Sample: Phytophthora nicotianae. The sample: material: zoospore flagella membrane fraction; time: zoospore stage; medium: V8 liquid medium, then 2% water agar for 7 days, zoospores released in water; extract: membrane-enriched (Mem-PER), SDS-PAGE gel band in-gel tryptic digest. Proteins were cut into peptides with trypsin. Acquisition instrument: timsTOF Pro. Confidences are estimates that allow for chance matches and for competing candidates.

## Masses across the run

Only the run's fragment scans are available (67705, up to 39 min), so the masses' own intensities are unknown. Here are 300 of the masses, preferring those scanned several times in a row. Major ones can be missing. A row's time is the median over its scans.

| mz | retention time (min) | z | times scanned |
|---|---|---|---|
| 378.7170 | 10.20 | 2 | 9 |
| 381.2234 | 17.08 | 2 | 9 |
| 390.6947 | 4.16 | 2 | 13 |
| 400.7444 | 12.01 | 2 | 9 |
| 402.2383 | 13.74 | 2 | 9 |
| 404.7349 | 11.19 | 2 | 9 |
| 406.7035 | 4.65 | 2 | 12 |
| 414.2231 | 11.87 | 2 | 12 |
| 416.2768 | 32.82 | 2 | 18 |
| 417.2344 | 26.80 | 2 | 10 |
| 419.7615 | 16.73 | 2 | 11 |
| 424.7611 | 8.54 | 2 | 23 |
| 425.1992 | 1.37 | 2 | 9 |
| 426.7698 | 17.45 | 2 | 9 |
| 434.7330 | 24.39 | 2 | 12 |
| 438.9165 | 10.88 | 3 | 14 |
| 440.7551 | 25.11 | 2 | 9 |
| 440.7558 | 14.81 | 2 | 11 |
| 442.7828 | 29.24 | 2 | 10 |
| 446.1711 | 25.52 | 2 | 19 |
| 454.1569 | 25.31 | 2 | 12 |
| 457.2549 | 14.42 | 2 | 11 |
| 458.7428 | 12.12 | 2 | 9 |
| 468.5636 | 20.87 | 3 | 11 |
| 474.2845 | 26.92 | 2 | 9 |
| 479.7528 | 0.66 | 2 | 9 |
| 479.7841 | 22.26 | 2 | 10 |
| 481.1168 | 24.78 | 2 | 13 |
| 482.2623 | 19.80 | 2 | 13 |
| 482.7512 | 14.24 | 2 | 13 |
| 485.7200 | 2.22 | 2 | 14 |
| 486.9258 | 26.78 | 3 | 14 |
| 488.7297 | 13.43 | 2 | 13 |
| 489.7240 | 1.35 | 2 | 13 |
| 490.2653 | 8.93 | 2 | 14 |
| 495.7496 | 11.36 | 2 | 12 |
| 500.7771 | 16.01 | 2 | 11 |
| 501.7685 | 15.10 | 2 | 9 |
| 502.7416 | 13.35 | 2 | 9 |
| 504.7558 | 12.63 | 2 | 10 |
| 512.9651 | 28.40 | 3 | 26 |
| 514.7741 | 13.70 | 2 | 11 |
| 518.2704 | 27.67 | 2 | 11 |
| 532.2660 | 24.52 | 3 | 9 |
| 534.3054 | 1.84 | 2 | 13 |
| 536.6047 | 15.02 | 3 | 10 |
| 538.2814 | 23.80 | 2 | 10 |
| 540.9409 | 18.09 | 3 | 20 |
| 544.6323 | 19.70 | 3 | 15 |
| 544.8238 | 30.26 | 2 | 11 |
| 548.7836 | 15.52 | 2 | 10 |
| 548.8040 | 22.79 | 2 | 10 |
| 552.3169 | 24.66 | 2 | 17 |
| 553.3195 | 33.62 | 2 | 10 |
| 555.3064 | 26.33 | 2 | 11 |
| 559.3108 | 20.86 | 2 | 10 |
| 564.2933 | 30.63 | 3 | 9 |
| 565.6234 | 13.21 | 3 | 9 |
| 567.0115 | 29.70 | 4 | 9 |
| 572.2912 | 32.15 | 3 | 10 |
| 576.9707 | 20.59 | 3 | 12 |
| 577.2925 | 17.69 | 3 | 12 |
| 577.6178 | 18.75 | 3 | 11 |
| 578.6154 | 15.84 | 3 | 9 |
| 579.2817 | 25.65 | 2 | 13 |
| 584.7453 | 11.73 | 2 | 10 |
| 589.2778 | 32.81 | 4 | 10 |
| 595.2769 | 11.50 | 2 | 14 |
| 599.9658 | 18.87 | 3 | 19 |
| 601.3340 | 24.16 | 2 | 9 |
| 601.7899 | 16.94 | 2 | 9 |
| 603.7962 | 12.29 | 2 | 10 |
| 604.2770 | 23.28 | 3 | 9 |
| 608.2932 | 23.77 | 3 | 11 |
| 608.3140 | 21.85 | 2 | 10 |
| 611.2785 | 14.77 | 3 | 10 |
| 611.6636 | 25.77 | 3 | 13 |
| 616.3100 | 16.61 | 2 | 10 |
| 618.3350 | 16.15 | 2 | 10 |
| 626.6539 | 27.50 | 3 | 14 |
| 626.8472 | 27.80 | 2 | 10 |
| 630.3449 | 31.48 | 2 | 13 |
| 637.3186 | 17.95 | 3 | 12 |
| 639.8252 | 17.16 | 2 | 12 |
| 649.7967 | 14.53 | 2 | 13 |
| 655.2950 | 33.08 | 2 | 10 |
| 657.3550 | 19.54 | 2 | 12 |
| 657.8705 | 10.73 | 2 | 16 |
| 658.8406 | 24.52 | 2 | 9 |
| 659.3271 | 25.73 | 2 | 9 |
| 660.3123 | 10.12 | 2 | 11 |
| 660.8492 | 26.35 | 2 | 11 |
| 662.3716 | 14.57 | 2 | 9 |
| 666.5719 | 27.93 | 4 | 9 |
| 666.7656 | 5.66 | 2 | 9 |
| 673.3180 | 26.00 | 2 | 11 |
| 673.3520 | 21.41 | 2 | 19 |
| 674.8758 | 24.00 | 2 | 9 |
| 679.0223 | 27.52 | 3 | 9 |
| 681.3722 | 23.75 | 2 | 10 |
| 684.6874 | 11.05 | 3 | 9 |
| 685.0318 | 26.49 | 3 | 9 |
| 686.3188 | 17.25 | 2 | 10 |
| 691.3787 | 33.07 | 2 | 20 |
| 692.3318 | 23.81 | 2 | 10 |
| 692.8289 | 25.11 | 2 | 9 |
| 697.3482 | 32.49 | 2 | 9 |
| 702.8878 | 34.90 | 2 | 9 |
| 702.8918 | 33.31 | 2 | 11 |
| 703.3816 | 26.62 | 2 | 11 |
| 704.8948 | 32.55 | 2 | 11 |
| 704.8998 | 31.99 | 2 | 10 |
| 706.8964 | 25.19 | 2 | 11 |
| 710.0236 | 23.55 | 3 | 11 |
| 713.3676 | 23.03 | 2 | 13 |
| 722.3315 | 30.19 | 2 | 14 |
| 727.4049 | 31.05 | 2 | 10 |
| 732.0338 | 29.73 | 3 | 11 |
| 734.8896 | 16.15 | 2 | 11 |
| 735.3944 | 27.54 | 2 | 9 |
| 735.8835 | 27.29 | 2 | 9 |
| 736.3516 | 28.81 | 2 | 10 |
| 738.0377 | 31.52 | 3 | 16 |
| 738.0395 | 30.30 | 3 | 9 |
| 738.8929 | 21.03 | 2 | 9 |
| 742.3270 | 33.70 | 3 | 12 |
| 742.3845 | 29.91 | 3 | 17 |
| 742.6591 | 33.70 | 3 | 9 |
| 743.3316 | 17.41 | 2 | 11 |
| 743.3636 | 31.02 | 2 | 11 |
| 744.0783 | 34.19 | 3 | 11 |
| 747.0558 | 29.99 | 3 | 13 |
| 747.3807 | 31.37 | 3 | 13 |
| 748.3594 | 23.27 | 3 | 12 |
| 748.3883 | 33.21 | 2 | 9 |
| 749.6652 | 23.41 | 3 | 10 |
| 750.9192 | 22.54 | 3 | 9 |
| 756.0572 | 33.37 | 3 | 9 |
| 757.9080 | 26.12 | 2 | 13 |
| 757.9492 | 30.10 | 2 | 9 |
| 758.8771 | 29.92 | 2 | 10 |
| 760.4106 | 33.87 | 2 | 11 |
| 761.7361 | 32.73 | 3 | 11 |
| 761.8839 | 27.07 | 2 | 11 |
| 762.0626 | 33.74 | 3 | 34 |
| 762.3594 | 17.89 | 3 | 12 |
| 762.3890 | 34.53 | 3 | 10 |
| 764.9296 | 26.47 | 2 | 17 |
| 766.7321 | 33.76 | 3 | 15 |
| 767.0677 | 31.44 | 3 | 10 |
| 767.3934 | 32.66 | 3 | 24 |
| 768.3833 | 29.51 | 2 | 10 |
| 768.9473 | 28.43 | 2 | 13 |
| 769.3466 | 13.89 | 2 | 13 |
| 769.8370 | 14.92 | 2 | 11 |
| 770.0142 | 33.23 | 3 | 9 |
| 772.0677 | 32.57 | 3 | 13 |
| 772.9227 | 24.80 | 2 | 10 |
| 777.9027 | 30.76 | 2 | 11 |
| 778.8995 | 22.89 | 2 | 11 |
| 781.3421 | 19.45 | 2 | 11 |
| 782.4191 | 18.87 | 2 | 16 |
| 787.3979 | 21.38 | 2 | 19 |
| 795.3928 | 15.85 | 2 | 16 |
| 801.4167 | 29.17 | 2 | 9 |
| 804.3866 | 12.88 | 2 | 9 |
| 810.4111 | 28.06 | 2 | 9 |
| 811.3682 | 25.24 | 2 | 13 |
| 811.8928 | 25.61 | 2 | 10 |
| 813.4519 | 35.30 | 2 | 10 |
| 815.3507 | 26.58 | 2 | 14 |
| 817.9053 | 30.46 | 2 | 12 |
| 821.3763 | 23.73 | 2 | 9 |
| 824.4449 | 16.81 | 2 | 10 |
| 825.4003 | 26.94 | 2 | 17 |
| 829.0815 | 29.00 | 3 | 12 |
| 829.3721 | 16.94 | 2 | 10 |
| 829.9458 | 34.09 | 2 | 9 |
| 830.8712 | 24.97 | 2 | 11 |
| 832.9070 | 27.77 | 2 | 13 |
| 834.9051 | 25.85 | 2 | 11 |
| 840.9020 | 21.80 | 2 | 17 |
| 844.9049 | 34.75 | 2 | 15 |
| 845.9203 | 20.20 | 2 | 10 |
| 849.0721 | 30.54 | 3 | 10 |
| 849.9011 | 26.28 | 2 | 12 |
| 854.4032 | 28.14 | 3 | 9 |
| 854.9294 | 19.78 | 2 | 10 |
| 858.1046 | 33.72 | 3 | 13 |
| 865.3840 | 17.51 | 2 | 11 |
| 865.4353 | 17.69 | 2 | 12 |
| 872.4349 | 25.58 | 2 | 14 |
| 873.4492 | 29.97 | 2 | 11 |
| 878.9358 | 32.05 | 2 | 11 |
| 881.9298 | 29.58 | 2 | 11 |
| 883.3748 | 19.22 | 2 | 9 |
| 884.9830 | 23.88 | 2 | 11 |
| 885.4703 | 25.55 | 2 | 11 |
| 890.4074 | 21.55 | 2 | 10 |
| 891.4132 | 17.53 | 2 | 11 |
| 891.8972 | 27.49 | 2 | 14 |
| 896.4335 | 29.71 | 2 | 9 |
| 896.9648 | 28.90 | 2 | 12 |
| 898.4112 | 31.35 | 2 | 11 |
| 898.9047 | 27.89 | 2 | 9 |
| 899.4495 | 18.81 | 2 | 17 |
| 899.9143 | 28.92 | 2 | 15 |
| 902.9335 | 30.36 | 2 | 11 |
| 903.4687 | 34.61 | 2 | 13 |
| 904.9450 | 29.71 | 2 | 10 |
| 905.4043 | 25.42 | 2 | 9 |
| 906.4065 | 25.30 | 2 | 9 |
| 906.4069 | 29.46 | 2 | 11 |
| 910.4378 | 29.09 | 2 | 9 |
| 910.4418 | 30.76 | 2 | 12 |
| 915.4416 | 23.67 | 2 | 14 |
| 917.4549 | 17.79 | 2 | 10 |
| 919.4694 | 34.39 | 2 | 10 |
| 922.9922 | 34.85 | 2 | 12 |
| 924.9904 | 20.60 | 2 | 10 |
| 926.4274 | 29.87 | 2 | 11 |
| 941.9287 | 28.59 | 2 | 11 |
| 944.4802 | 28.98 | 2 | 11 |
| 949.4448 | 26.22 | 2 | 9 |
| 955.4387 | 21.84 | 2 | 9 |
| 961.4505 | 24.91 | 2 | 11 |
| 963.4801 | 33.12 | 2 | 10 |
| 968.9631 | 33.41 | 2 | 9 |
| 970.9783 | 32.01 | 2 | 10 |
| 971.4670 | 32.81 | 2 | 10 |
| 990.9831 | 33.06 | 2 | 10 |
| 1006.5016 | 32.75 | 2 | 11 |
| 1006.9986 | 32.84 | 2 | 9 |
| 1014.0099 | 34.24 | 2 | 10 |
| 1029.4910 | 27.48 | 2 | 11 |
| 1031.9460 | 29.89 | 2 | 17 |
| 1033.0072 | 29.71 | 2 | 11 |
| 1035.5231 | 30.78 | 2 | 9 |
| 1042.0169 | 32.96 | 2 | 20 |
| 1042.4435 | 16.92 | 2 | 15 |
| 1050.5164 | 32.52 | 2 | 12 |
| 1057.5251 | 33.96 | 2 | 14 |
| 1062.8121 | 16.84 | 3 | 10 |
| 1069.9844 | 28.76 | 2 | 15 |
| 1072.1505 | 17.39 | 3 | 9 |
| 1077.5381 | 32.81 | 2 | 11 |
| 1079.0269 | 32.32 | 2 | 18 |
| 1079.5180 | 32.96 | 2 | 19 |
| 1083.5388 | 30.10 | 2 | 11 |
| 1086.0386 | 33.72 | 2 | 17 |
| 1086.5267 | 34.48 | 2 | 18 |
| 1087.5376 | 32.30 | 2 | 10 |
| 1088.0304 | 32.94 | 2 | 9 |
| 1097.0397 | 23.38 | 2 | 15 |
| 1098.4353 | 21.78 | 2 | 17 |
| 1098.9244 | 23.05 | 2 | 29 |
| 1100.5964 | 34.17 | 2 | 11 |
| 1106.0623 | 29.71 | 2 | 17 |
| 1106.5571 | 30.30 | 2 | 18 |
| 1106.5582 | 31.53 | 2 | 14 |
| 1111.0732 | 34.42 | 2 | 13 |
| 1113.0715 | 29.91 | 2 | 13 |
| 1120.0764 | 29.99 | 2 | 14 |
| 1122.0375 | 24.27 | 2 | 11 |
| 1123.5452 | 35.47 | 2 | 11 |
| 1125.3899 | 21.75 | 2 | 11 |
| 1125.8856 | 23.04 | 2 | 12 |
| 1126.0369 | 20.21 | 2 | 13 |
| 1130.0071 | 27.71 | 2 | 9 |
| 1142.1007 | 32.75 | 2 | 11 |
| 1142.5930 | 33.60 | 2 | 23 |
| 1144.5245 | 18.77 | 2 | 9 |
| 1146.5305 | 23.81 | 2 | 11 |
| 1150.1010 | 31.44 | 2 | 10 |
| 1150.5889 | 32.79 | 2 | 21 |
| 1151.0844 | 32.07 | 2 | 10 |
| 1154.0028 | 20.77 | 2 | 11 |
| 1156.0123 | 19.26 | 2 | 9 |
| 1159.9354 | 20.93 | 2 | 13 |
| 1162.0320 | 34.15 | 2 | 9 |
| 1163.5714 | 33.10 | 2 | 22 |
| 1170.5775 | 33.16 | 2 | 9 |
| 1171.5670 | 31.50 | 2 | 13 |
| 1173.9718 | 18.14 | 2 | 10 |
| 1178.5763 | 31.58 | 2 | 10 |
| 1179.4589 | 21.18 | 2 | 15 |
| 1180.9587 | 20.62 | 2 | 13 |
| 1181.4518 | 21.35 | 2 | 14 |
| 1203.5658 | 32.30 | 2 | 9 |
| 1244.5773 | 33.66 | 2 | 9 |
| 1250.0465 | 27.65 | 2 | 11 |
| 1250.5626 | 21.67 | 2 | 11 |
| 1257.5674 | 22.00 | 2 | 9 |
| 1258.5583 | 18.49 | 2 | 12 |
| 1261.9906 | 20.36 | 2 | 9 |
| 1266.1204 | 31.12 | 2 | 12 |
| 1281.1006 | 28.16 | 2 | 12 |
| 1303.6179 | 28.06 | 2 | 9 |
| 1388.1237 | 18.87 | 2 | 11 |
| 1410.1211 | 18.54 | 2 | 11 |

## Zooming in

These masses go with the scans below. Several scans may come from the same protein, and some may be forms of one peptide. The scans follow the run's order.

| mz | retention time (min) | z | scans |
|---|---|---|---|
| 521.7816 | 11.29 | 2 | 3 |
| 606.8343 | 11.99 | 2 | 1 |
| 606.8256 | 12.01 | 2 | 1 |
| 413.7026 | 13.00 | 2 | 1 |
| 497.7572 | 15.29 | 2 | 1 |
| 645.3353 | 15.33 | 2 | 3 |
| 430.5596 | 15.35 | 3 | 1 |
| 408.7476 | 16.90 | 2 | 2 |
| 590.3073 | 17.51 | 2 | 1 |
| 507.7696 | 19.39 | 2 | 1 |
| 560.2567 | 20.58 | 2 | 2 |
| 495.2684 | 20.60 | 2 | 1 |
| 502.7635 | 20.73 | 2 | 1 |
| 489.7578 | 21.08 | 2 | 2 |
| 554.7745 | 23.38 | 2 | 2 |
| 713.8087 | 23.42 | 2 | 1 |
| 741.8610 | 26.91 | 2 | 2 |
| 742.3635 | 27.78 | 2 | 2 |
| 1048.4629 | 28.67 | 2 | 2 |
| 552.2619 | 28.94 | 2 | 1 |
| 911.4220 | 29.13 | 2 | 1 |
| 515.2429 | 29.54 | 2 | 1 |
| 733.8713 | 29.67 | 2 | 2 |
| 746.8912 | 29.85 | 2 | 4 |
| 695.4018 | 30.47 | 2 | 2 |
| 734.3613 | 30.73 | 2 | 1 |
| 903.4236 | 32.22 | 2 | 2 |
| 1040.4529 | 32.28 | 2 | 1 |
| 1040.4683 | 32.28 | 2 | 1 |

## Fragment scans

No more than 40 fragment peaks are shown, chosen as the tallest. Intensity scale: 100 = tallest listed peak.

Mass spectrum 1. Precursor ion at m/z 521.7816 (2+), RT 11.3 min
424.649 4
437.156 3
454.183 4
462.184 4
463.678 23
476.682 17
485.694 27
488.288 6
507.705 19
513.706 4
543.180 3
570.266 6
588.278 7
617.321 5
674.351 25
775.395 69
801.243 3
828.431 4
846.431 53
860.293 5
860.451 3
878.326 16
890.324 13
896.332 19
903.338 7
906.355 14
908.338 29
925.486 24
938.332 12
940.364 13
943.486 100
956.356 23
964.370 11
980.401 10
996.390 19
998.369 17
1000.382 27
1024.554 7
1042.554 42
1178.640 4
Rank 1: VPATGEEALR
Probability correct: 0.99
Source protein: Rab GDP dissociation inhibitor (AM587_10009401, W2G5Z9)
Peak assignments:
- 488.288: y_4
- 617.321: y_5
- 674.351: y_6
- 775.395: y_7
- 846.431: y_8
- 943.486: y_9
- 828.431: y_8-H2O
- 925.486: y_9-H2O
- 1042.554: prec

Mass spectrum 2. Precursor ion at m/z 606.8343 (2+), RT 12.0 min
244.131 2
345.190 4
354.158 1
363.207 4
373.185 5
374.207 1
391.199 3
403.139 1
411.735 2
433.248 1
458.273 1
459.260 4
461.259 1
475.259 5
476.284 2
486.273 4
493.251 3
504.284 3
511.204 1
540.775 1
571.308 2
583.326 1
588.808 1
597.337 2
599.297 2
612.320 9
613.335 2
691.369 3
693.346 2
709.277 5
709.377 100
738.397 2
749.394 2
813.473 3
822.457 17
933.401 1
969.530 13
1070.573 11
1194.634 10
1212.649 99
Rank 1: AATFLPHTAQR
Probability correct: 0.99
Source protein: 40S ribosomal protein (AM587_10004493, W2ILR9)
Peak assignments:
- 475.259: y_4
- 612.320: y_5
- 709.377: y_6
- 822.457: y_7
- 411.735: y_7 2+
- 969.530: y_8
- 1070.573: y_9
- 571.308: y_10 2+
- 244.131: b_3
- 391.199: b_4
- 504.284: b_5
- 738.397: b_7
- 691.369: y_6-H2O
- 373.185: b_4-H2O
- 486.273: b_5-H2O
- 583.326: b_6-H2O
- 363.207: a_4
- 1212.649: prec
- 433.248: int(ATFL)
- 459.260: int(TFLP)

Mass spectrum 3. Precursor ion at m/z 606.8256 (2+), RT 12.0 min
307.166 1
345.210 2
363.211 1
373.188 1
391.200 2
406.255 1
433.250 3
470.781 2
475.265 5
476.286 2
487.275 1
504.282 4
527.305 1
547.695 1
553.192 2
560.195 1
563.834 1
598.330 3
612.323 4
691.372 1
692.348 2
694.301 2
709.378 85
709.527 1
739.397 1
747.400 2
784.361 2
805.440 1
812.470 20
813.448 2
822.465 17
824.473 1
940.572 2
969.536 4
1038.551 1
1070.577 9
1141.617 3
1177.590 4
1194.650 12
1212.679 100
Same precursor as scan 2 and at about the same time. Shared peaks include scan 2's b_4, b_5, y_4, y_5, y_6, y_7, y_8 and y_9.
Rank 1: AATFLPHTAQR
Probability correct: 0.99
Source protein: 40S ribosomal protein (AM587_10004493, W2ILR9)
Peak assignments:
- 475.265: y_4
- 612.323: y_5
- 709.378: y_6
- 822.465: y_7
- 969.536: y_8
- 1070.577: y_9
- 1141.617: y_10
- 391.200: b_4
- 504.282: b_5
- 1038.551: b_10
- 691.372: y_6-H2O
- 692.348: y_6-NH3
- 805.440: y_7-NH3
- 373.188: b_4-H2O
- 476.286: a_5
- 433.250: int(ATFL)

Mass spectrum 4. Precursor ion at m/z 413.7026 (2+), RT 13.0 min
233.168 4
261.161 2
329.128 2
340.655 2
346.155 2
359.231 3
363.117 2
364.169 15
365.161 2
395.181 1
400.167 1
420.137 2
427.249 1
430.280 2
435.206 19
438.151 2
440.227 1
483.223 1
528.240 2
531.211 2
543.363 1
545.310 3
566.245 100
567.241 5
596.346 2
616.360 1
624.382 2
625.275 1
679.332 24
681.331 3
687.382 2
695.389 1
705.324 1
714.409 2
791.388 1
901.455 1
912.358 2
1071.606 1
Rank 1: FIMAC[Carbamidomethyl]GK
Probability correct: 0.99
Source protein: Rab GDP dissociation inhibitor (AM587_10009401, W2G5Z9)
Peak assignments:
- 364.169: y_3
- 435.206: y_4
- 566.245: y_5
- 679.332: y_6
- 261.161: b_2
- 346.155: y_3-H2O
- 233.168: a_2
- 363.117: int(MAC[Carbamidomethyl])
- 420.137: int(MAC[Carbamidomethyl]G)

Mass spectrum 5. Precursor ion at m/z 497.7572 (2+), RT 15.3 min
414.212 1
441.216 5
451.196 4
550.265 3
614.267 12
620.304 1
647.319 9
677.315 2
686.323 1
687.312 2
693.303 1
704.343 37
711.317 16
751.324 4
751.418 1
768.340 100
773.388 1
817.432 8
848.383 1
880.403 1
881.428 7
Rank 1: LLGPYM[Oxidation]ER
Probability correct: 0.99
Source protein: Rab GDP dissociation inhibitor (AM587_10009401, W2G5Z9)
Peak assignments:
- 451.196: y_3
- 614.267: y_4
- 711.317: y_5
- 768.340: y_6
- 881.428: y_7
- 441.216: y_7 2+
- 550.265: y_4-CH4SO
- 647.319: y_5-CH4SO
- 693.303: y_5-H2O
- 704.343: y_6-CH4SO
- 751.324: y_6-NH3

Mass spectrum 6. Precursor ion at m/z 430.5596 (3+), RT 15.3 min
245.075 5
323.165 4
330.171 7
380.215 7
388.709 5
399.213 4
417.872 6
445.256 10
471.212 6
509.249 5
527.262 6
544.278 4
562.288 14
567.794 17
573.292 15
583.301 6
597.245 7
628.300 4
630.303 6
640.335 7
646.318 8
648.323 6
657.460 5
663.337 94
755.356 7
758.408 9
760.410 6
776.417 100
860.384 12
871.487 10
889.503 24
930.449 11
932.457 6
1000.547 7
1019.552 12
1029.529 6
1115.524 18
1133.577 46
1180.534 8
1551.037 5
Rank 1: GVDEILTDKDGK
Probability correct: 0.90
Source protein: Rab GDP dissociation inhibitor (AM587_10009401, W2G5Z9)
Peak assignments:
- 562.288: y_5
- 663.337: y_6
- 776.417: y_7
- 388.709: y_7 2+
- 889.503: y_8
- 445.256: y_8 2+
- 1133.577: y_10
- 544.278: y_5-H2O
- 646.318: y_6-NH3
- 323.165: y_6-H2O 2+
- 758.408: y_7-H2O
- 871.487: y_8-H2O
- 1000.547: y_9-H2O
- 330.171: int(LTD)

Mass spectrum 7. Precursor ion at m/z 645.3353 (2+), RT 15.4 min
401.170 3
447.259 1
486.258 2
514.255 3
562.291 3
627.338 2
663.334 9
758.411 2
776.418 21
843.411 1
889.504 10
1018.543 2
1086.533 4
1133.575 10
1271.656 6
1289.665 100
The same neutral mass as scan 6, at another charge and at about the same time. The peaks in common include that scan's y_5, y_6, y_7, y_8 and y_10.
Rank 1: GVDEILTDKDGK
Probability correct: 0.99
Source protein: Rab GDP dissociation inhibitor (AM587_10009401, W2G5Z9)
Peak assignments:
- 447.259: y_4
- 562.291: y_5
- 663.334: y_6
- 776.418: y_7
- 889.504: y_8
- 1018.543: y_9
- 1133.575: y_10
- 401.170: b_4
- 514.255: b_5
- 627.338: b_6
- 843.411: b_8
- 486.258: b_9 2+
- 1086.533: b_10
- 758.411: y_7-H2O
- 1289.665: prec

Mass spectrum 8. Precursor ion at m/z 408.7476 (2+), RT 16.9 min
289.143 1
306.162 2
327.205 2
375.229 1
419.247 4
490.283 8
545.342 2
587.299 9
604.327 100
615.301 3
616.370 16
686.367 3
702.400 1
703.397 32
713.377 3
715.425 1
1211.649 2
Rank 1: LVNALMR
Probability correct: 0.90
Source protein: 40S ribosomal protein (AM587_10004493, W2ILR9)
Peak assignments:
- 306.162: y_2
- 419.247: y_3
- 490.283: y_4
- 604.327: y_5
- 703.397: y_6
- 327.205: b_3
- 587.299: y_5-NH3
- 686.367: y_6-NH3

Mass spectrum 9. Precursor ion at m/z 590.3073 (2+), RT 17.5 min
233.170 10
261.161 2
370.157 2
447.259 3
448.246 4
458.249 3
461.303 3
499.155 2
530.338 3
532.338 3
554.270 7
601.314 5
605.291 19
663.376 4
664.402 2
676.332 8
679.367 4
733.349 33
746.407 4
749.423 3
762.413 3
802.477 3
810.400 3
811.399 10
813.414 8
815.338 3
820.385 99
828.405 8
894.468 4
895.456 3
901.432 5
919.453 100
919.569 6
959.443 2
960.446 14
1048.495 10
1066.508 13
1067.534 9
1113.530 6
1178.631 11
Rank 1: IFVSGASDEVR
Probability correct: 0.99
Source protein: Uncharacterized protein (L914_20095, W2M830)
Peak assignments:
- 605.291: y_5
- 676.332: y_6
- 733.349: y_7
- 820.385: y_8
- 919.453: y_9
- 1066.508: y_10
- 261.161: b_2
- 447.259: b_4
- 901.432: y_9-H2O
- 1048.495: y_10-H2O

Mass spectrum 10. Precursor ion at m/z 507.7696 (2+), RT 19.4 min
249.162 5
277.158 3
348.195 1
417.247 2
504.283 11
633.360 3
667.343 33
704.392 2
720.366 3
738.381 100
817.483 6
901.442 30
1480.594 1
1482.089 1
Rank 1: LYAYSLER
Probability correct: 0.99
Source protein: Rab GDP dissociation inhibitor (AM587_10009401, W2G5Z9)
Peak assignments:
- 417.247: y_3
- 504.283: y_4
- 667.343: y_5
- 738.381: y_6
- 901.442: y_7
- 277.158: b_2
- 348.195: b_3
- 720.366: y_6-H2O
- 249.162: a_2

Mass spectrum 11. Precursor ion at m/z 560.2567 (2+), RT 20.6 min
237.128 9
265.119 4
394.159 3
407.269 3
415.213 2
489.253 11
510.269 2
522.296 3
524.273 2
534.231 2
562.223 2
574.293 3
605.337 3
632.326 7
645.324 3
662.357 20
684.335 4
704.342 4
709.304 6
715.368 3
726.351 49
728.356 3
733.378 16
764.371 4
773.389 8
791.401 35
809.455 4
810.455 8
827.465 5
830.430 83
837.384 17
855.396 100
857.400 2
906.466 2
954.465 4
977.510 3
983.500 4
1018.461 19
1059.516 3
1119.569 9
Rank 1: TYEGM[Oxidation]DLFK
Probability correct: 0.99
Source protein: Rab GDP dissociation inhibitor (AM587_10009401, W2G5Z9)
Peak assignments:
- 407.269: y_3
- 522.296: y_4
- 726.351: y_6
- 855.396: y_7
- 1018.461: y_8
- 265.119: b_2
- 394.159: b_3
- 605.337: y_5-CH4SO
- 662.357: y_6-CH4SO
- 791.401: y_7-CH4SO
- 837.384: y_7-H2O
- 954.465: y_8-CH4SO
- 237.128: a_2

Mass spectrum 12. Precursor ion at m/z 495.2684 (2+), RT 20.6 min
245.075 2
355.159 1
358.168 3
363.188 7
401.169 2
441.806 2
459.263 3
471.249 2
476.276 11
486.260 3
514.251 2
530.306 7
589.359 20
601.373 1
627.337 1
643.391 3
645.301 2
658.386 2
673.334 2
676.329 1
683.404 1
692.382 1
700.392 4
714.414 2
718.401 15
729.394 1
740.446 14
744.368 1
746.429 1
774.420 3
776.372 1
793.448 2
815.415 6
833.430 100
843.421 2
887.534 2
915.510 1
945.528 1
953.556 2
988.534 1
Against scan 7, the neutral mass is about 300.13 Da lighter. The peaks in common include that scan's b_4, b_5, b_6 and b_8. Shifted by that mass: scan 7's y_7 to 476.276 (y_4 here), y_8 to 589.359 (y_5 here), y_9 to 718.401 (y_6 here), y_10 to 833.430 (y_7 here).
Rank 1: GVDEILTDK
Probability correct: 0.90
Source protein: Rab GDP dissociation inhibitor (AM587_10009401, W2G5Z9)
Peak assignments:
- 363.188: y_3
- 476.276: y_4
- 589.359: y_5
- 718.401: y_6
- 833.430: y_7
- 401.169: b_4
- 514.251: b_5
- 627.337: b_6
- 843.421: b_8
- 700.392: y_6-H2O
- 815.415: y_7-H2O
- 486.260: prec-H2O 2+
- 471.249: int(DEIL)

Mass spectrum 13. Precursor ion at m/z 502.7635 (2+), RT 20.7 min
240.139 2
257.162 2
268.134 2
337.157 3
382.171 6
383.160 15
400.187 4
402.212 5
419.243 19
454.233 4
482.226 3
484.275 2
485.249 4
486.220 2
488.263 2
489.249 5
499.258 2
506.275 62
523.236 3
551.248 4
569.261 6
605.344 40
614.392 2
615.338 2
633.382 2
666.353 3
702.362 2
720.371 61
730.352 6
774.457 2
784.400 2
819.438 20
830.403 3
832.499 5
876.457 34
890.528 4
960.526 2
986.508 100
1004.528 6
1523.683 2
Rank 1: QGVDVSPFR
Probability correct: 0.99
Source protein: 40S ribosomal protein (AM587_10004493, W2ILR9)
Peak assignments:
- 419.243: y_3
- 506.275: y_4
- 605.344: y_5
- 720.371: y_6
- 819.438: y_7
- 876.457: y_8
- 400.187: b_4
- 499.258: b_5
- 830.403: b_8
- 402.212: y_3-NH3
- 488.263: y_4-H2O
- 489.249: y_4-NH3
- 702.362: y_6-H2O
- 268.134: b_3-NH3
- 382.171: b_4-H2O
- 383.160: b_4-NH3
- 482.226: b_5-NH3
- 569.261: b_6-NH3
- 257.162: a_3
- 1004.528: prec

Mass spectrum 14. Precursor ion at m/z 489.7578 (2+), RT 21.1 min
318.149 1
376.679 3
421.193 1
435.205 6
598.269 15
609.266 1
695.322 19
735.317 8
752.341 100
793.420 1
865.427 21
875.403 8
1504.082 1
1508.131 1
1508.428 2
Compared with scan 5, this peptide measures about 16.00 Da lighter. Shifted by that mass: scan 5's y_3 to 435.205, y_4 to 598.269, y_5 to 695.322, y_6 to 752.341, y_7 to 865.427.
Rank 1: LLGPYMER
Probability correct: 0.99
Source protein: Rab GDP dissociation inhibitor (AM587_10009401, W2G5Z9)
Peak assignments:
- 435.205: y_3
- 598.269: y_4
- 695.322: y_5
- 752.341: y_6
- 376.679: y_6 2+
- 865.427: y_7
- 735.317: y_6-NH3
- 318.149: int(GPY)

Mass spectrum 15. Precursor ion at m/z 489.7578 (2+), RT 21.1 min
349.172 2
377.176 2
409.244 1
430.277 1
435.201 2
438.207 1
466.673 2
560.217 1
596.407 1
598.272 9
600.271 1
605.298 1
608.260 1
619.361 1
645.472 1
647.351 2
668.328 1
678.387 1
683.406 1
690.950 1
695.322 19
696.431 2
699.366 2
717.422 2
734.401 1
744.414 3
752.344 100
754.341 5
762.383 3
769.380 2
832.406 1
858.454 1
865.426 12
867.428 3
The same precursor as scan 14 and at about the same time. The peaks in common include scan 14's y_3, y_4, y_5, y_6 and y_7.
Rank 1: LLGPYMER
Probability correct: 0.99
Source protein: Rab GDP dissociation inhibitor (AM587_10009401, W2G5Z9)
Peak assignments:
- 435.201: y_3
- 598.272: y_4
- 695.322: y_5
- 752.344: y_6
- 865.426: y_7

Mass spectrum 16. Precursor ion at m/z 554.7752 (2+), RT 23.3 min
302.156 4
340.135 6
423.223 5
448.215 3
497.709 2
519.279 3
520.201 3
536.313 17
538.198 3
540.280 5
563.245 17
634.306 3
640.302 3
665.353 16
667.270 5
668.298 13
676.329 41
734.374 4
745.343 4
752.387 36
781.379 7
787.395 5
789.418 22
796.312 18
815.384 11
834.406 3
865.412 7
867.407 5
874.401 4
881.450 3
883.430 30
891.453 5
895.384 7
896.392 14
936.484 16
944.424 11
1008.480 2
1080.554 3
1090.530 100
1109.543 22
Rank 1: QPMSELFEK
Probability correct: 0.99
Source protein: Rab GDP dissociation inhibitor (AM587_10009401, W2G5Z9)
Peak assignments:
- 423.223: y_3
- 536.313: y_4
- 665.353: y_5
- 752.387: y_6
- 883.430: y_7
- 519.279: y_4-NH3
- 734.374: y_6-H2O
- 865.412: y_7-H2O
- 340.135: b_3-NH3
- 815.384: b_7-H2O
- 944.424: b_8-H2O

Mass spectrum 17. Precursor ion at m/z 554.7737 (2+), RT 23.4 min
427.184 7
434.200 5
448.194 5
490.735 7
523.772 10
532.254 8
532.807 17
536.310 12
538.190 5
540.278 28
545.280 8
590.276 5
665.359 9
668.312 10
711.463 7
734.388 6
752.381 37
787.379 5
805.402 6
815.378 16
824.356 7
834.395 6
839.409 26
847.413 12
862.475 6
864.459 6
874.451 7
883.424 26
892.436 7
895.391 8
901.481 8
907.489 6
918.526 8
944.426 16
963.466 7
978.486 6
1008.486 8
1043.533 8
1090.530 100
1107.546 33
Same precursor as scan 16 and at about the same time. Recurring here: scan 16's y_4, y_5, y_6 and y_7.
Rank 1: QPMSELFEK
Probability correct: 0.99
Source protein: Rab GDP dissociation inhibitor (AM587_10009401, W2G5Z9)
Peak assignments:
- 536.310: y_4
- 665.359: y_5
- 752.381: y_6
- 883.424: y_7
- 490.735: y_8 2+
- 963.466: y_8-NH3
- 668.312: b_6-H2O
- 815.378: b_7-H2O
- 944.426: b_8-H2O

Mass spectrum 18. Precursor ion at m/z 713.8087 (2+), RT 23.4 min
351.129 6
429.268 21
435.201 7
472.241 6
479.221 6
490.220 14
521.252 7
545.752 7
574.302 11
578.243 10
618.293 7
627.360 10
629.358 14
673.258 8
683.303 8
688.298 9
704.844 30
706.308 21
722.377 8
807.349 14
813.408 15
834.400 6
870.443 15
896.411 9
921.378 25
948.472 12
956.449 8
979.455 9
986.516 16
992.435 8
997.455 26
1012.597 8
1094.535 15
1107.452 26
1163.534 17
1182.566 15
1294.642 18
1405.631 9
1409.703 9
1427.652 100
Rank 1: YGVDANTQSFMGH
Probability correct: 0.99
Source protein: Rab GDP dissociation inhibitor (AM587_10009401, W2G5Z9)
Peak assignments:
- 578.243: y_5
- 706.308: y_6
- 807.349: y_7
- 921.378: y_8
- 992.435: y_9
- 1107.452: y_10
- 688.298: y_6-H2O

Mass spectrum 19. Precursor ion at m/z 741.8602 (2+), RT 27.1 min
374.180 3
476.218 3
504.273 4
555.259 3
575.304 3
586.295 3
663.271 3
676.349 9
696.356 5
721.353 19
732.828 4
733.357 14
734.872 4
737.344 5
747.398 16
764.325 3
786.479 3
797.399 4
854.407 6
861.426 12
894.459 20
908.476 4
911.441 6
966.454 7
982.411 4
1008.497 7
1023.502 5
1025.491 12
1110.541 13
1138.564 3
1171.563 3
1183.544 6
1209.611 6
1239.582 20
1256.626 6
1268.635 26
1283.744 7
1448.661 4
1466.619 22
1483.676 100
Rank 1: LC[Carbamidomethyl]AINGGTFM[Oxidation]LNR
Probability correct: 0.90
Source protein: Rab GDP dissociation inhibitor (AM587_10009401, W2G5Z9)
Peak assignments:
- 696.356: y_5
- 797.399: y_6
- 854.407: y_7
- 911.441: y_8
- 1025.491: y_9
- 1138.564: y_10
- 1209.611: y_11
- 555.259: b_5-NH3
- 733.357: prec-NH3 2+

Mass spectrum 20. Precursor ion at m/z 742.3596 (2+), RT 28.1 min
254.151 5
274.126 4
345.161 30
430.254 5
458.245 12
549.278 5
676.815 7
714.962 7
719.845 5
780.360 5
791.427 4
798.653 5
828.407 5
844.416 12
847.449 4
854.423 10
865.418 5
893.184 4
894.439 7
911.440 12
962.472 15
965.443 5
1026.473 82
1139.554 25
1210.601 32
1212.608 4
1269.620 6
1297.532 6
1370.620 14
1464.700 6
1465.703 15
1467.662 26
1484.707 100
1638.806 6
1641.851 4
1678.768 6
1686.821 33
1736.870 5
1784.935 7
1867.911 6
Against scan 19, this peptide measures about 1.00 Da heavier. Shared peaks include that scan's y_7 and y_8. Shifted by that mass: that scan's y_9 to 1026.473, y_10 to 1139.554, y_11 to 1210.601.
Rank 1: LC[Carbamidomethyl]AIN[Deamidated]GGTFM[Oxidation]LNR
Probability correct: 0.99
Source protein: Rab GDP dissociation inhibitor (AM587_10009401, W2G5Z9)
Peak assignments:
- 549.278: y_4
- 854.423: y_7
- 911.440: y_8
- 1026.473: y_9
- 1139.554: y_10
- 1210.601: y_11
- 1370.620: y_12
- 274.126: b_2
- 345.161: b_3
- 458.245: b_4
- 780.360: y_6-NH3
- 847.449: y_8-CH4SO
- 962.472: y_9-CH4SO
- 676.815: y_12-H2O 2+

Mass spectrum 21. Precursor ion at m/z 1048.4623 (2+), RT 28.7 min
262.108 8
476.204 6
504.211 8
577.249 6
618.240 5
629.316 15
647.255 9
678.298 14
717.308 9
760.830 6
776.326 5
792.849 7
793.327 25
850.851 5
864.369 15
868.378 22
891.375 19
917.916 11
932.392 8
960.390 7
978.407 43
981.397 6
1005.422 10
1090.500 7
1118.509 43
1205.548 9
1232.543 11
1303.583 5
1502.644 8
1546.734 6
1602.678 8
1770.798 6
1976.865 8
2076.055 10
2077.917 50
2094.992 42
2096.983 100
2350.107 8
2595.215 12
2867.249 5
Rank 1: ITGEDLDM[Oxidation]NINADTTDVDQ
Probability correct: 0.99
Source protein: Rab GDP dissociation inhibitor (AM587_10009401, W2G5Z9)
Peak assignments:
- 262.108: y_2
- 476.204: y_4
- 577.249: y_5
- 678.298: y_6
- 793.327: y_7
- 864.369: y_8
- 978.407: y_9
- 1205.548: y_11
- 629.316: b_6
- 891.375: b_8
- 1005.422: b_9
- 1118.509: b_10
- 1232.543: b_11
- 1303.583: b_12
- 960.390: y_9-H2O
- 1502.644: b_14-NH3
- 1602.678: b_15-H2O

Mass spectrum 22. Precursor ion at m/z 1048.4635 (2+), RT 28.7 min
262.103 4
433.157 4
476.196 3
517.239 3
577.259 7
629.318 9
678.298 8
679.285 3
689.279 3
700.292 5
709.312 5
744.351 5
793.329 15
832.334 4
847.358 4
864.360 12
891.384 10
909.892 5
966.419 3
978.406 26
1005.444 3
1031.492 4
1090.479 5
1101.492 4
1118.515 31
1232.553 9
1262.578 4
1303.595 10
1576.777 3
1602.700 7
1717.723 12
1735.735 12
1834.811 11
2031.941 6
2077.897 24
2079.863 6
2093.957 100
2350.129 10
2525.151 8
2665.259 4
Same precursor as scan 21 and at about the same time. Recurring here: that scan's b_12, y_2, y_4, y_5, y_6, y_7, y_8 and y_9.
Rank 1: ITGEDLDM[Oxidation]NINADTTDVDQ
Probability correct: 0.99
Source protein: Rab GDP dissociation inhibitor (AM587_10009401, W2G5Z9)
Peak assignments:
- 262.103: y_2
- 476.196: y_4
- 577.259: y_5
- 678.298: y_6
- 793.329: y_7
- 864.360: y_8
- 978.406: y_9
- 629.318: b_6
- 744.351: b_7
- 891.384: b_8
- 1005.444: b_9
- 1118.515: b_10
- 1232.553: b_11
- 1303.595: b_12
- 1735.735: b_16
- 1834.811: b_17
- 1101.492: b_10-NH3
- 1602.700: b_15-H2O
- 1717.723: b_16-H2O
- 433.157: int(DTTD)

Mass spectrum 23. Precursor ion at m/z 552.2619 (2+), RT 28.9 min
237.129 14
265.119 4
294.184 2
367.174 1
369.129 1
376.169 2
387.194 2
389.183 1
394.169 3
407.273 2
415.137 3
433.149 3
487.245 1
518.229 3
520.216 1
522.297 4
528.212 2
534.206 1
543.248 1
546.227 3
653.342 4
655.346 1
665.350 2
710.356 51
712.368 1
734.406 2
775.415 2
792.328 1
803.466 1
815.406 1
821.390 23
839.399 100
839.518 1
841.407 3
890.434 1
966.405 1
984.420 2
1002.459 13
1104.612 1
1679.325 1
Against scan 11, the neutral mass is about 15.99 Da lighter. Shared peaks include that scan's b_2, b_3, y_3 and y_4. Moved by the same mass: scan 11's y_6 to 710.356, y_7 to 839.399, y_8 to 1002.459.
Rank 1: TYEGMDLFK
Probability correct: 0.99
Source protein: Rab GDP dissociation inhibitor (AM587_10009401, W2G5Z9)
Peak assignments:
- 294.184: y_2
- 407.273: y_3
- 522.297: y_4
- 653.342: y_5
- 710.356: y_6
- 839.399: y_7
- 1002.459: y_8
- 265.119: b_2
- 394.169: b_3
- 821.390: y_7-H2O
- 792.328: b_7-H2O
- 237.129: a_2
- 543.248: prec-H2O 2+

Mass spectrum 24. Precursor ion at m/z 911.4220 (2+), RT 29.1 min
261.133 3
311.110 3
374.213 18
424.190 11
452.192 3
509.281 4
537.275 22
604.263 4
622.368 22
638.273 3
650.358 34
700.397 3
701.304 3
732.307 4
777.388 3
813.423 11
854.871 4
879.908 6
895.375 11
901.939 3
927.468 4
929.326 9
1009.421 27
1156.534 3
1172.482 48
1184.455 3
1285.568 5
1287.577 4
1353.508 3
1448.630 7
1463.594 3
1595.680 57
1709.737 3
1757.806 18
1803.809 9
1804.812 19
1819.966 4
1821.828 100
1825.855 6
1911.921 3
Rank 1: LIM[Oxidation]YIYNYEEDDPK
Probability correct: 0.99
Source protein: Rab GDP dissociation inhibitor (AM587_10009401, W2G5Z9)
Peak assignments:
- 732.307: y_6
- 895.375: y_7
- 1009.421: y_8
- 1172.482: y_9
- 1285.568: y_10
- 1448.630: y_11
- 1595.680: y_12
- 854.871: y_13 2+
- 374.213: b_3
- 537.275: b_4
- 650.358: b_5
- 813.423: b_6
- 927.468: b_7
- 509.281: a_4
- 622.368: a_5
- 1821.828: prec
- 311.110: int(M[Oxidation]Y)
- 424.190: int(IM[Oxidation]Y)

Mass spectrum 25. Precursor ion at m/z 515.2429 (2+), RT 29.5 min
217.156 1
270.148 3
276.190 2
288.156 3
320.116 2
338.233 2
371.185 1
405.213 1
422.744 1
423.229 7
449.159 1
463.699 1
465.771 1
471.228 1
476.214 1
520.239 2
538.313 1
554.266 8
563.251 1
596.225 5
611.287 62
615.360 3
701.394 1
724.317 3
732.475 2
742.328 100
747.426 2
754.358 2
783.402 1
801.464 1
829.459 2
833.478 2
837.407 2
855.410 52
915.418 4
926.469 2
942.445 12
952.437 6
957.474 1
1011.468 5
Rank 1: SSLMGMFEK
Probability correct: 0.99
Source protein: Rab GDP dissociation inhibitor (AM587_10009401, W2G5Z9)
Peak assignments:
- 423.229: y_3
- 554.266: y_4
- 611.287: y_5
- 742.328: y_6
- 855.410: y_7
- 942.445: y_8
- 288.156: b_3
- 476.214: b_5
- 405.213: y_3-H2O
- 724.317: y_6-H2O
- 837.407: y_7-H2O
- 270.148: b_3-H2O

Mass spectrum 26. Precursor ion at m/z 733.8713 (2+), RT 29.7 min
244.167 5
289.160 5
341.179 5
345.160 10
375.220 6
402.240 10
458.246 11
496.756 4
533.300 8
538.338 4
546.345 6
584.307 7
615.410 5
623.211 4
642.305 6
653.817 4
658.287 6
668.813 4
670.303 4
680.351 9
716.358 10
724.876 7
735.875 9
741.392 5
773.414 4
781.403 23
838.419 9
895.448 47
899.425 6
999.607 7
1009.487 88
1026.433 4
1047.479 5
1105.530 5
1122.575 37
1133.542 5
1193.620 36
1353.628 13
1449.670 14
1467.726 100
Compared with scan 19, this peptide measures about 15.98 Da lighter. Shifted by that mass: that scan's y_6 to 781.403, y_7 to 838.419, y_8 to 895.448, y_10 to 1122.575, y_11 to 1193.620.
Rank 1: LC[Carbamidomethyl]AINGGTFMLNR
Probability correct: 0.99
Source protein: Rab GDP dissociation inhibitor (AM587_10009401, W2G5Z9)
Peak assignments:
- 289.160: y_2
- 402.240: y_3
- 680.351: y_5
- 781.403: y_6
- 838.419: y_7
- 895.448: y_8
- 1009.487: y_9
- 1122.575: y_10
- 1193.620: y_11
- 1353.628: y_12
- 345.160: b_3
- 458.246: b_4
- 1105.530: y_10-NH3
- 668.813: y_12-NH3 2+
- 1047.479: b_10-H2O

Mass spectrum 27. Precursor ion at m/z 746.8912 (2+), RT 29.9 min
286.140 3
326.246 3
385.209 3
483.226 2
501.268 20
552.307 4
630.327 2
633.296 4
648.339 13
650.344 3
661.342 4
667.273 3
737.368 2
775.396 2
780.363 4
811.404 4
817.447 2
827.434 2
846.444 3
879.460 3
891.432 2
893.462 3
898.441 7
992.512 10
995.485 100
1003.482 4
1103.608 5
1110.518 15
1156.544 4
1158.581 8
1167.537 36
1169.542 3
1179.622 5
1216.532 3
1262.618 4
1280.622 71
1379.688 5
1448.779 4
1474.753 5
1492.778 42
Rank 1: LVIGDPSYFPEQK
Probability correct: 0.99
Source protein: Rab GDP dissociation inhibitor (AM587_10009401, W2G5Z9)
Peak assignments:
- 501.268: y_4
- 648.339: y_5
- 811.404: y_6
- 898.441: y_7
- 995.485: y_8
- 1110.518: y_9
- 1167.537: y_10
- 1280.622: y_11
- 1379.688: y_12
- 326.246: b_3
- 992.512: b_9
- 630.327: y_5-H2O
- 1262.618: y_11-H2O
- 827.434: b_8-H2O
- 1492.778: prec
- 286.140: int(IGD)
- 385.209: int(VIGD)

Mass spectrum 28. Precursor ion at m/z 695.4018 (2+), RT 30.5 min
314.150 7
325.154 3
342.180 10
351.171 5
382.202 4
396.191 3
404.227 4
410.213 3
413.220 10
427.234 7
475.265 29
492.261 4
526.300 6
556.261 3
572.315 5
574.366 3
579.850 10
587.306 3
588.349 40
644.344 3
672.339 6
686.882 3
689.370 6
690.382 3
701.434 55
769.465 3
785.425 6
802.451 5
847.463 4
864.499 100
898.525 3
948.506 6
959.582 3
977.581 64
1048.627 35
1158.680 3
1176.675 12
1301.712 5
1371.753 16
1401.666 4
Rank 1: VNQALYLIATGAR
Probability correct: 0.99
Source protein: 40S ribosomal protein (AM587_10004493, W2ILR9)
Peak assignments:
- 404.227: y_4
- 475.265: y_5
- 588.349: y_6
- 701.434: y_7
- 864.499: y_8
- 977.581: y_9
- 1048.627: y_10
- 1176.675: y_11
- 342.180: b_3
- 413.220: b_4
- 526.300: b_5
- 689.370: b_6
- 802.451: b_7
- 847.463: y_8-NH3
- 959.582: y_9-H2O
- 1158.680: y_11-H2O
- 325.154: b_3-NH3
- 396.191: b_4-NH3
- 672.339: b_6-NH3
- 785.425: b_7-NH3
- 686.882: prec-NH3 2+
- 314.150: int(NQA)
- 427.234: int(NQAL)

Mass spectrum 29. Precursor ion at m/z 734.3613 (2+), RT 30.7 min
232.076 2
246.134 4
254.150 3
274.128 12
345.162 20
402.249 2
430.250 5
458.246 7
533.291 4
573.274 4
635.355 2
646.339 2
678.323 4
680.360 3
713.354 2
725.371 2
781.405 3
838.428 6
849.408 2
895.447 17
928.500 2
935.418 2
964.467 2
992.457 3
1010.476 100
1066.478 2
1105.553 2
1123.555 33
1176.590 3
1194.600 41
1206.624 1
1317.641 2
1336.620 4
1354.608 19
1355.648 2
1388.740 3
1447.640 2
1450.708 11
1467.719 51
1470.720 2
Relative to scan 26, this peptide measures about 0.98 Da heavier. Recurring here: that scan's b_3, b_4, y_3, y_5, y_6, y_7 and y_8. Shifted by that mass: scan 26's y_9 to 1010.476, y_10 to 1123.555, y_11 to 1194.600.
Rank 1: LC[Carbamidomethyl]AIN[Deamidated]GGTFMLNR
Probability correct: 0.99
Source protein: Rab GDP dissociation inhibitor (AM587_10009401, W2G5Z9)
Peak assignments:
- 402.249: y_3
- 533.291: y_4
- 680.360: y_5
- 781.405: y_6
- 838.428: y_7
- 895.447: y_8
- 1010.476: y_9
- 1123.555: y_10
- 1194.600: y_11
- 274.128: b_2
- 345.162: b_3
- 458.246: b_4
- 573.274: b_5
- 1066.478: b_10
- 992.457: y_9-H2O
- 1105.553: y_10-H2O
- 1176.590: y_11-H2O
- 1336.620: y_12-H2O
- 430.250: a_4
- 1467.719: prec
- 232.076: int(C[Carbamidomethyl]A)

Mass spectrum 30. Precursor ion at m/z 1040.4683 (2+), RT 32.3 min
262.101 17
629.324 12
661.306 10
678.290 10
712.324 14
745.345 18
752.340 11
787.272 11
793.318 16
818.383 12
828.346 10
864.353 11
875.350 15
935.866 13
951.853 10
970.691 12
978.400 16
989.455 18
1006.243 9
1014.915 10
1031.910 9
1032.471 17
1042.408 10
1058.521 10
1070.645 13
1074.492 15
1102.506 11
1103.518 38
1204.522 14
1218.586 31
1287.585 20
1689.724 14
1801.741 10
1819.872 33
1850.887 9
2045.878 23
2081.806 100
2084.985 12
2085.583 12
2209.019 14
Relative to scan 21, this peptide measures about 15.99 Da lighter. The peaks in common include scan 21's y_2, y_6, y_7, y_8 and y_9. Moved by the same mass: that scan's b_10 to 1102.506, b_12 to 1287.585.
Rank 1: ITGEDLDMNINADTTDVDQ
Probability correct: 0.90
Source protein: Rab GDP dissociation inhibitor (AM587_10009401, W2G5Z9)
Peak assignments:
- 262.101: y_2
- 678.290: y_6
- 793.318: y_7
- 864.353: y_8
- 978.400: y_9
- 1102.506: b_10
- 1287.585: b_12

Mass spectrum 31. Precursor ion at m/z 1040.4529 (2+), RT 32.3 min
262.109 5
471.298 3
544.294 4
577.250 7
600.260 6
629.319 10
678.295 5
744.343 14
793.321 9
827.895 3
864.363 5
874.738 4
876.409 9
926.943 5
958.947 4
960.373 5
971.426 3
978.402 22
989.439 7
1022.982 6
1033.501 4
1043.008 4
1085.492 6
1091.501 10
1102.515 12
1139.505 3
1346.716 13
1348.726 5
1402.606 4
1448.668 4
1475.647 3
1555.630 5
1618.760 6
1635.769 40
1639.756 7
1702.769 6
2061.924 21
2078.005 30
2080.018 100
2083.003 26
The same precursor as scan 30 and at about the same time. The peaks in common include scan 30's b_10, y_2, y_6, y_7, y_8 and y_9.
Rank 1: ITGEDLDMNINADTTDVDQ
Probability correct: 0.90
Source protein: Rab GDP dissociation inhibitor (AM587_10009401, W2G5Z9)
Peak assignments:
- 262.109: y_2
- 577.250: y_5
- 678.295: y_6
- 793.321: y_7
- 864.363: y_8
- 978.402: y_9
- 1091.501: y_10
- 629.319: b_6
- 744.343: b_7
- 989.439: b_9
- 1102.515: b_10
- 1402.606: b_13
- 960.373: y_9-H2O
- 971.426: b_9-H2O
- 1085.492: b_10-NH3

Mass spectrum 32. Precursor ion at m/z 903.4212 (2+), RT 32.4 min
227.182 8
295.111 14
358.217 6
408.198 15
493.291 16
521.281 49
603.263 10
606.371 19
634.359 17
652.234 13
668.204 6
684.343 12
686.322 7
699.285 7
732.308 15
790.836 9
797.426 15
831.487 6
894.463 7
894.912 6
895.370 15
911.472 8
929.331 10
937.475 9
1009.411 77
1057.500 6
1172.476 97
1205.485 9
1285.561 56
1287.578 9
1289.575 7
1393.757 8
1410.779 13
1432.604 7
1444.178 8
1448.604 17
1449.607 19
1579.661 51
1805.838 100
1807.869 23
Compared with scan 24, the neutral mass is about 16.00 Da lighter. Recurring here: that scan's y_6, y_7, y_8, y_9 and y_10. Shifted by that mass: scan 24's b_3 to 358.217, b_4 to 521.281, b_5 to 634.359, b_6 to 797.426, b_7 to 911.472.
Rank 1: LIMYIYNYEEDDPK
Probability correct: 0.99
Source protein: Rab GDP dissociation inhibitor (AM587_10009401, W2G5Z9)
Peak assignments:
- 603.263: y_5
- 732.308: y_6
- 895.370: y_7
- 1009.411: y_8
- 1172.476: y_9
- 1285.561: y_10
- 1579.661: y_12
- 358.217: b_3
- 521.281: b_4
- 634.359: b_5
- 797.426: b_6
- 911.472: b_7
- 1057.500: b_8-NH3
- 606.371: a_5
- 894.912: prec-NH3 2+
- 1805.838: prec
- 295.111: int(MY)
- 408.198: int(IMY)

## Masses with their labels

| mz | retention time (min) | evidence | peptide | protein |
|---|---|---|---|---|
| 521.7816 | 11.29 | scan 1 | VPATGEEALR | Rab GDP dissociation inhibitor (W2G5Z9) |
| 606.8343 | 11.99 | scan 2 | AATFLPHTAQR | 40S ribosomal protein (W2ILR9) |
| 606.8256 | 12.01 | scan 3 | AATFLPHTAQR | 40S ribosomal protein (W2ILR9) |
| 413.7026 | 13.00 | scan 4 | FIMAC[Carbamidomethyl]GK | Rab GDP dissociation inhibitor (W2G5Z9) |
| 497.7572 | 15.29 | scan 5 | LLGPYM[Oxidation]ER | Rab GDP dissociation inhibitor (W2G5Z9) |
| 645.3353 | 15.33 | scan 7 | GVDEILTDKDGK | Rab GDP dissociation inhibitor (W2G5Z9) |
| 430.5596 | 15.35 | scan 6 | GVDEILTDKDGK | Rab GDP dissociation inhibitor (W2G5Z9) |
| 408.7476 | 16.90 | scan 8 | LVNALMR | 40S ribosomal protein (W2ILR9) |
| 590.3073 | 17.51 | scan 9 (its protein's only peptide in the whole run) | IFVSGASDEVR | Uncharacterized protein (W2M830) (rests on one peptide) |
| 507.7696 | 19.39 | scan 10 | LYAYSLER | Rab GDP dissociation inhibitor (W2G5Z9) |
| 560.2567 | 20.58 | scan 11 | TYEGM[Oxidation]DLFK | Rab GDP dissociation inhibitor (W2G5Z9) |
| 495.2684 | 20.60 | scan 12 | GVDEILTDK | Rab GDP dissociation inhibitor (W2G5Z9) |
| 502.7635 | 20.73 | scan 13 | QGVDVSPFR | 40S ribosomal protein (W2ILR9) |
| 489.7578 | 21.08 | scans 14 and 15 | LLGPYMER | Rab GDP dissociation inhibitor (W2G5Z9) |
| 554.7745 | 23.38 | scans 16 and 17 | QPMSELFEK | Rab GDP dissociation inhibitor (W2G5Z9) |
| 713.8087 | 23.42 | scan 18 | YGVDANTQSFMGH | Rab GDP dissociation inhibitor (W2G5Z9) |
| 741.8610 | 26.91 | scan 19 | LC[Carbamidomethyl]AINGGTFM[Oxidation]LNR | Rab GDP dissociation inhibitor (W2G5Z9) |
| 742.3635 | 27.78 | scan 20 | LC[Carbamidomethyl]AIN[Deamidated]GGTFM[Oxidation]LNR | Rab GDP dissociation inhibitor (W2G5Z9) |
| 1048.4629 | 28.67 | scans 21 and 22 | ITGEDLDM[Oxidation]NINADTTDVDQ | Rab GDP dissociation inhibitor (W2G5Z9) |
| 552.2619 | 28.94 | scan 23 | TYEGMDLFK | Rab GDP dissociation inhibitor (W2G5Z9) |
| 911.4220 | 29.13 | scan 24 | LIM[Oxidation]YIYNYEEDDPK | Rab GDP dissociation inhibitor (W2G5Z9) |
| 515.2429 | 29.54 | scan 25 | SSLMGMFEK | Rab GDP dissociation inhibitor (W2G5Z9) |
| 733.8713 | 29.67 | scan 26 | LC[Carbamidomethyl]AINGGTFMLNR | Rab GDP dissociation inhibitor (W2G5Z9) |
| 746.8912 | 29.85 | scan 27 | LVIGDPSYFPEQK | Rab GDP dissociation inhibitor (W2G5Z9) |
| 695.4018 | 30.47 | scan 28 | VNQALYLIATGAR | 40S ribosomal protein (W2ILR9) |
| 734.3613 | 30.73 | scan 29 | LC[Carbamidomethyl]AIN[Deamidated]GGTFMLNR | Rab GDP dissociation inhibitor (W2G5Z9) |
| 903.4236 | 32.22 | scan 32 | LIMYIYNYEEDDPK | Rab GDP dissociation inhibitor (W2G5Z9) |
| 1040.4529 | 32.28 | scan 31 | ITGEDLDMNINADTTDVDQ | Rab GDP dissociation inhibitor (W2G5Z9) |
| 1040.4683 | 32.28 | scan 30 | ITGEDLDMNINADTTDVDQ | Rab GDP dissociation inhibitor (W2G5Z9) |

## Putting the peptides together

- Scans 1, 4, 5, 6, 7, 10, 11, 12, 14, 15, 16, 17, 18, 19, 20, 21, 22, 23, 24, 25, 26, 27, 29, 30, 31 and 32: 14 peptides of Rab GDP dissociation inhibitor (AM587_10009401, W2G5Z9). These scans cover residues 98-104, 137-155, 161-205, 229-236, 259-283, 298-310, 392-399 and 444-462 of its 462 residues.
- Scans 2, 3, 8, 13 and 28: 4 peptides of 40S ribosomal protein (AM587_10004493, W2ILR9). These scans cover residues 37-47, 64-70, 129-137 and 139-151 of its 196 residues.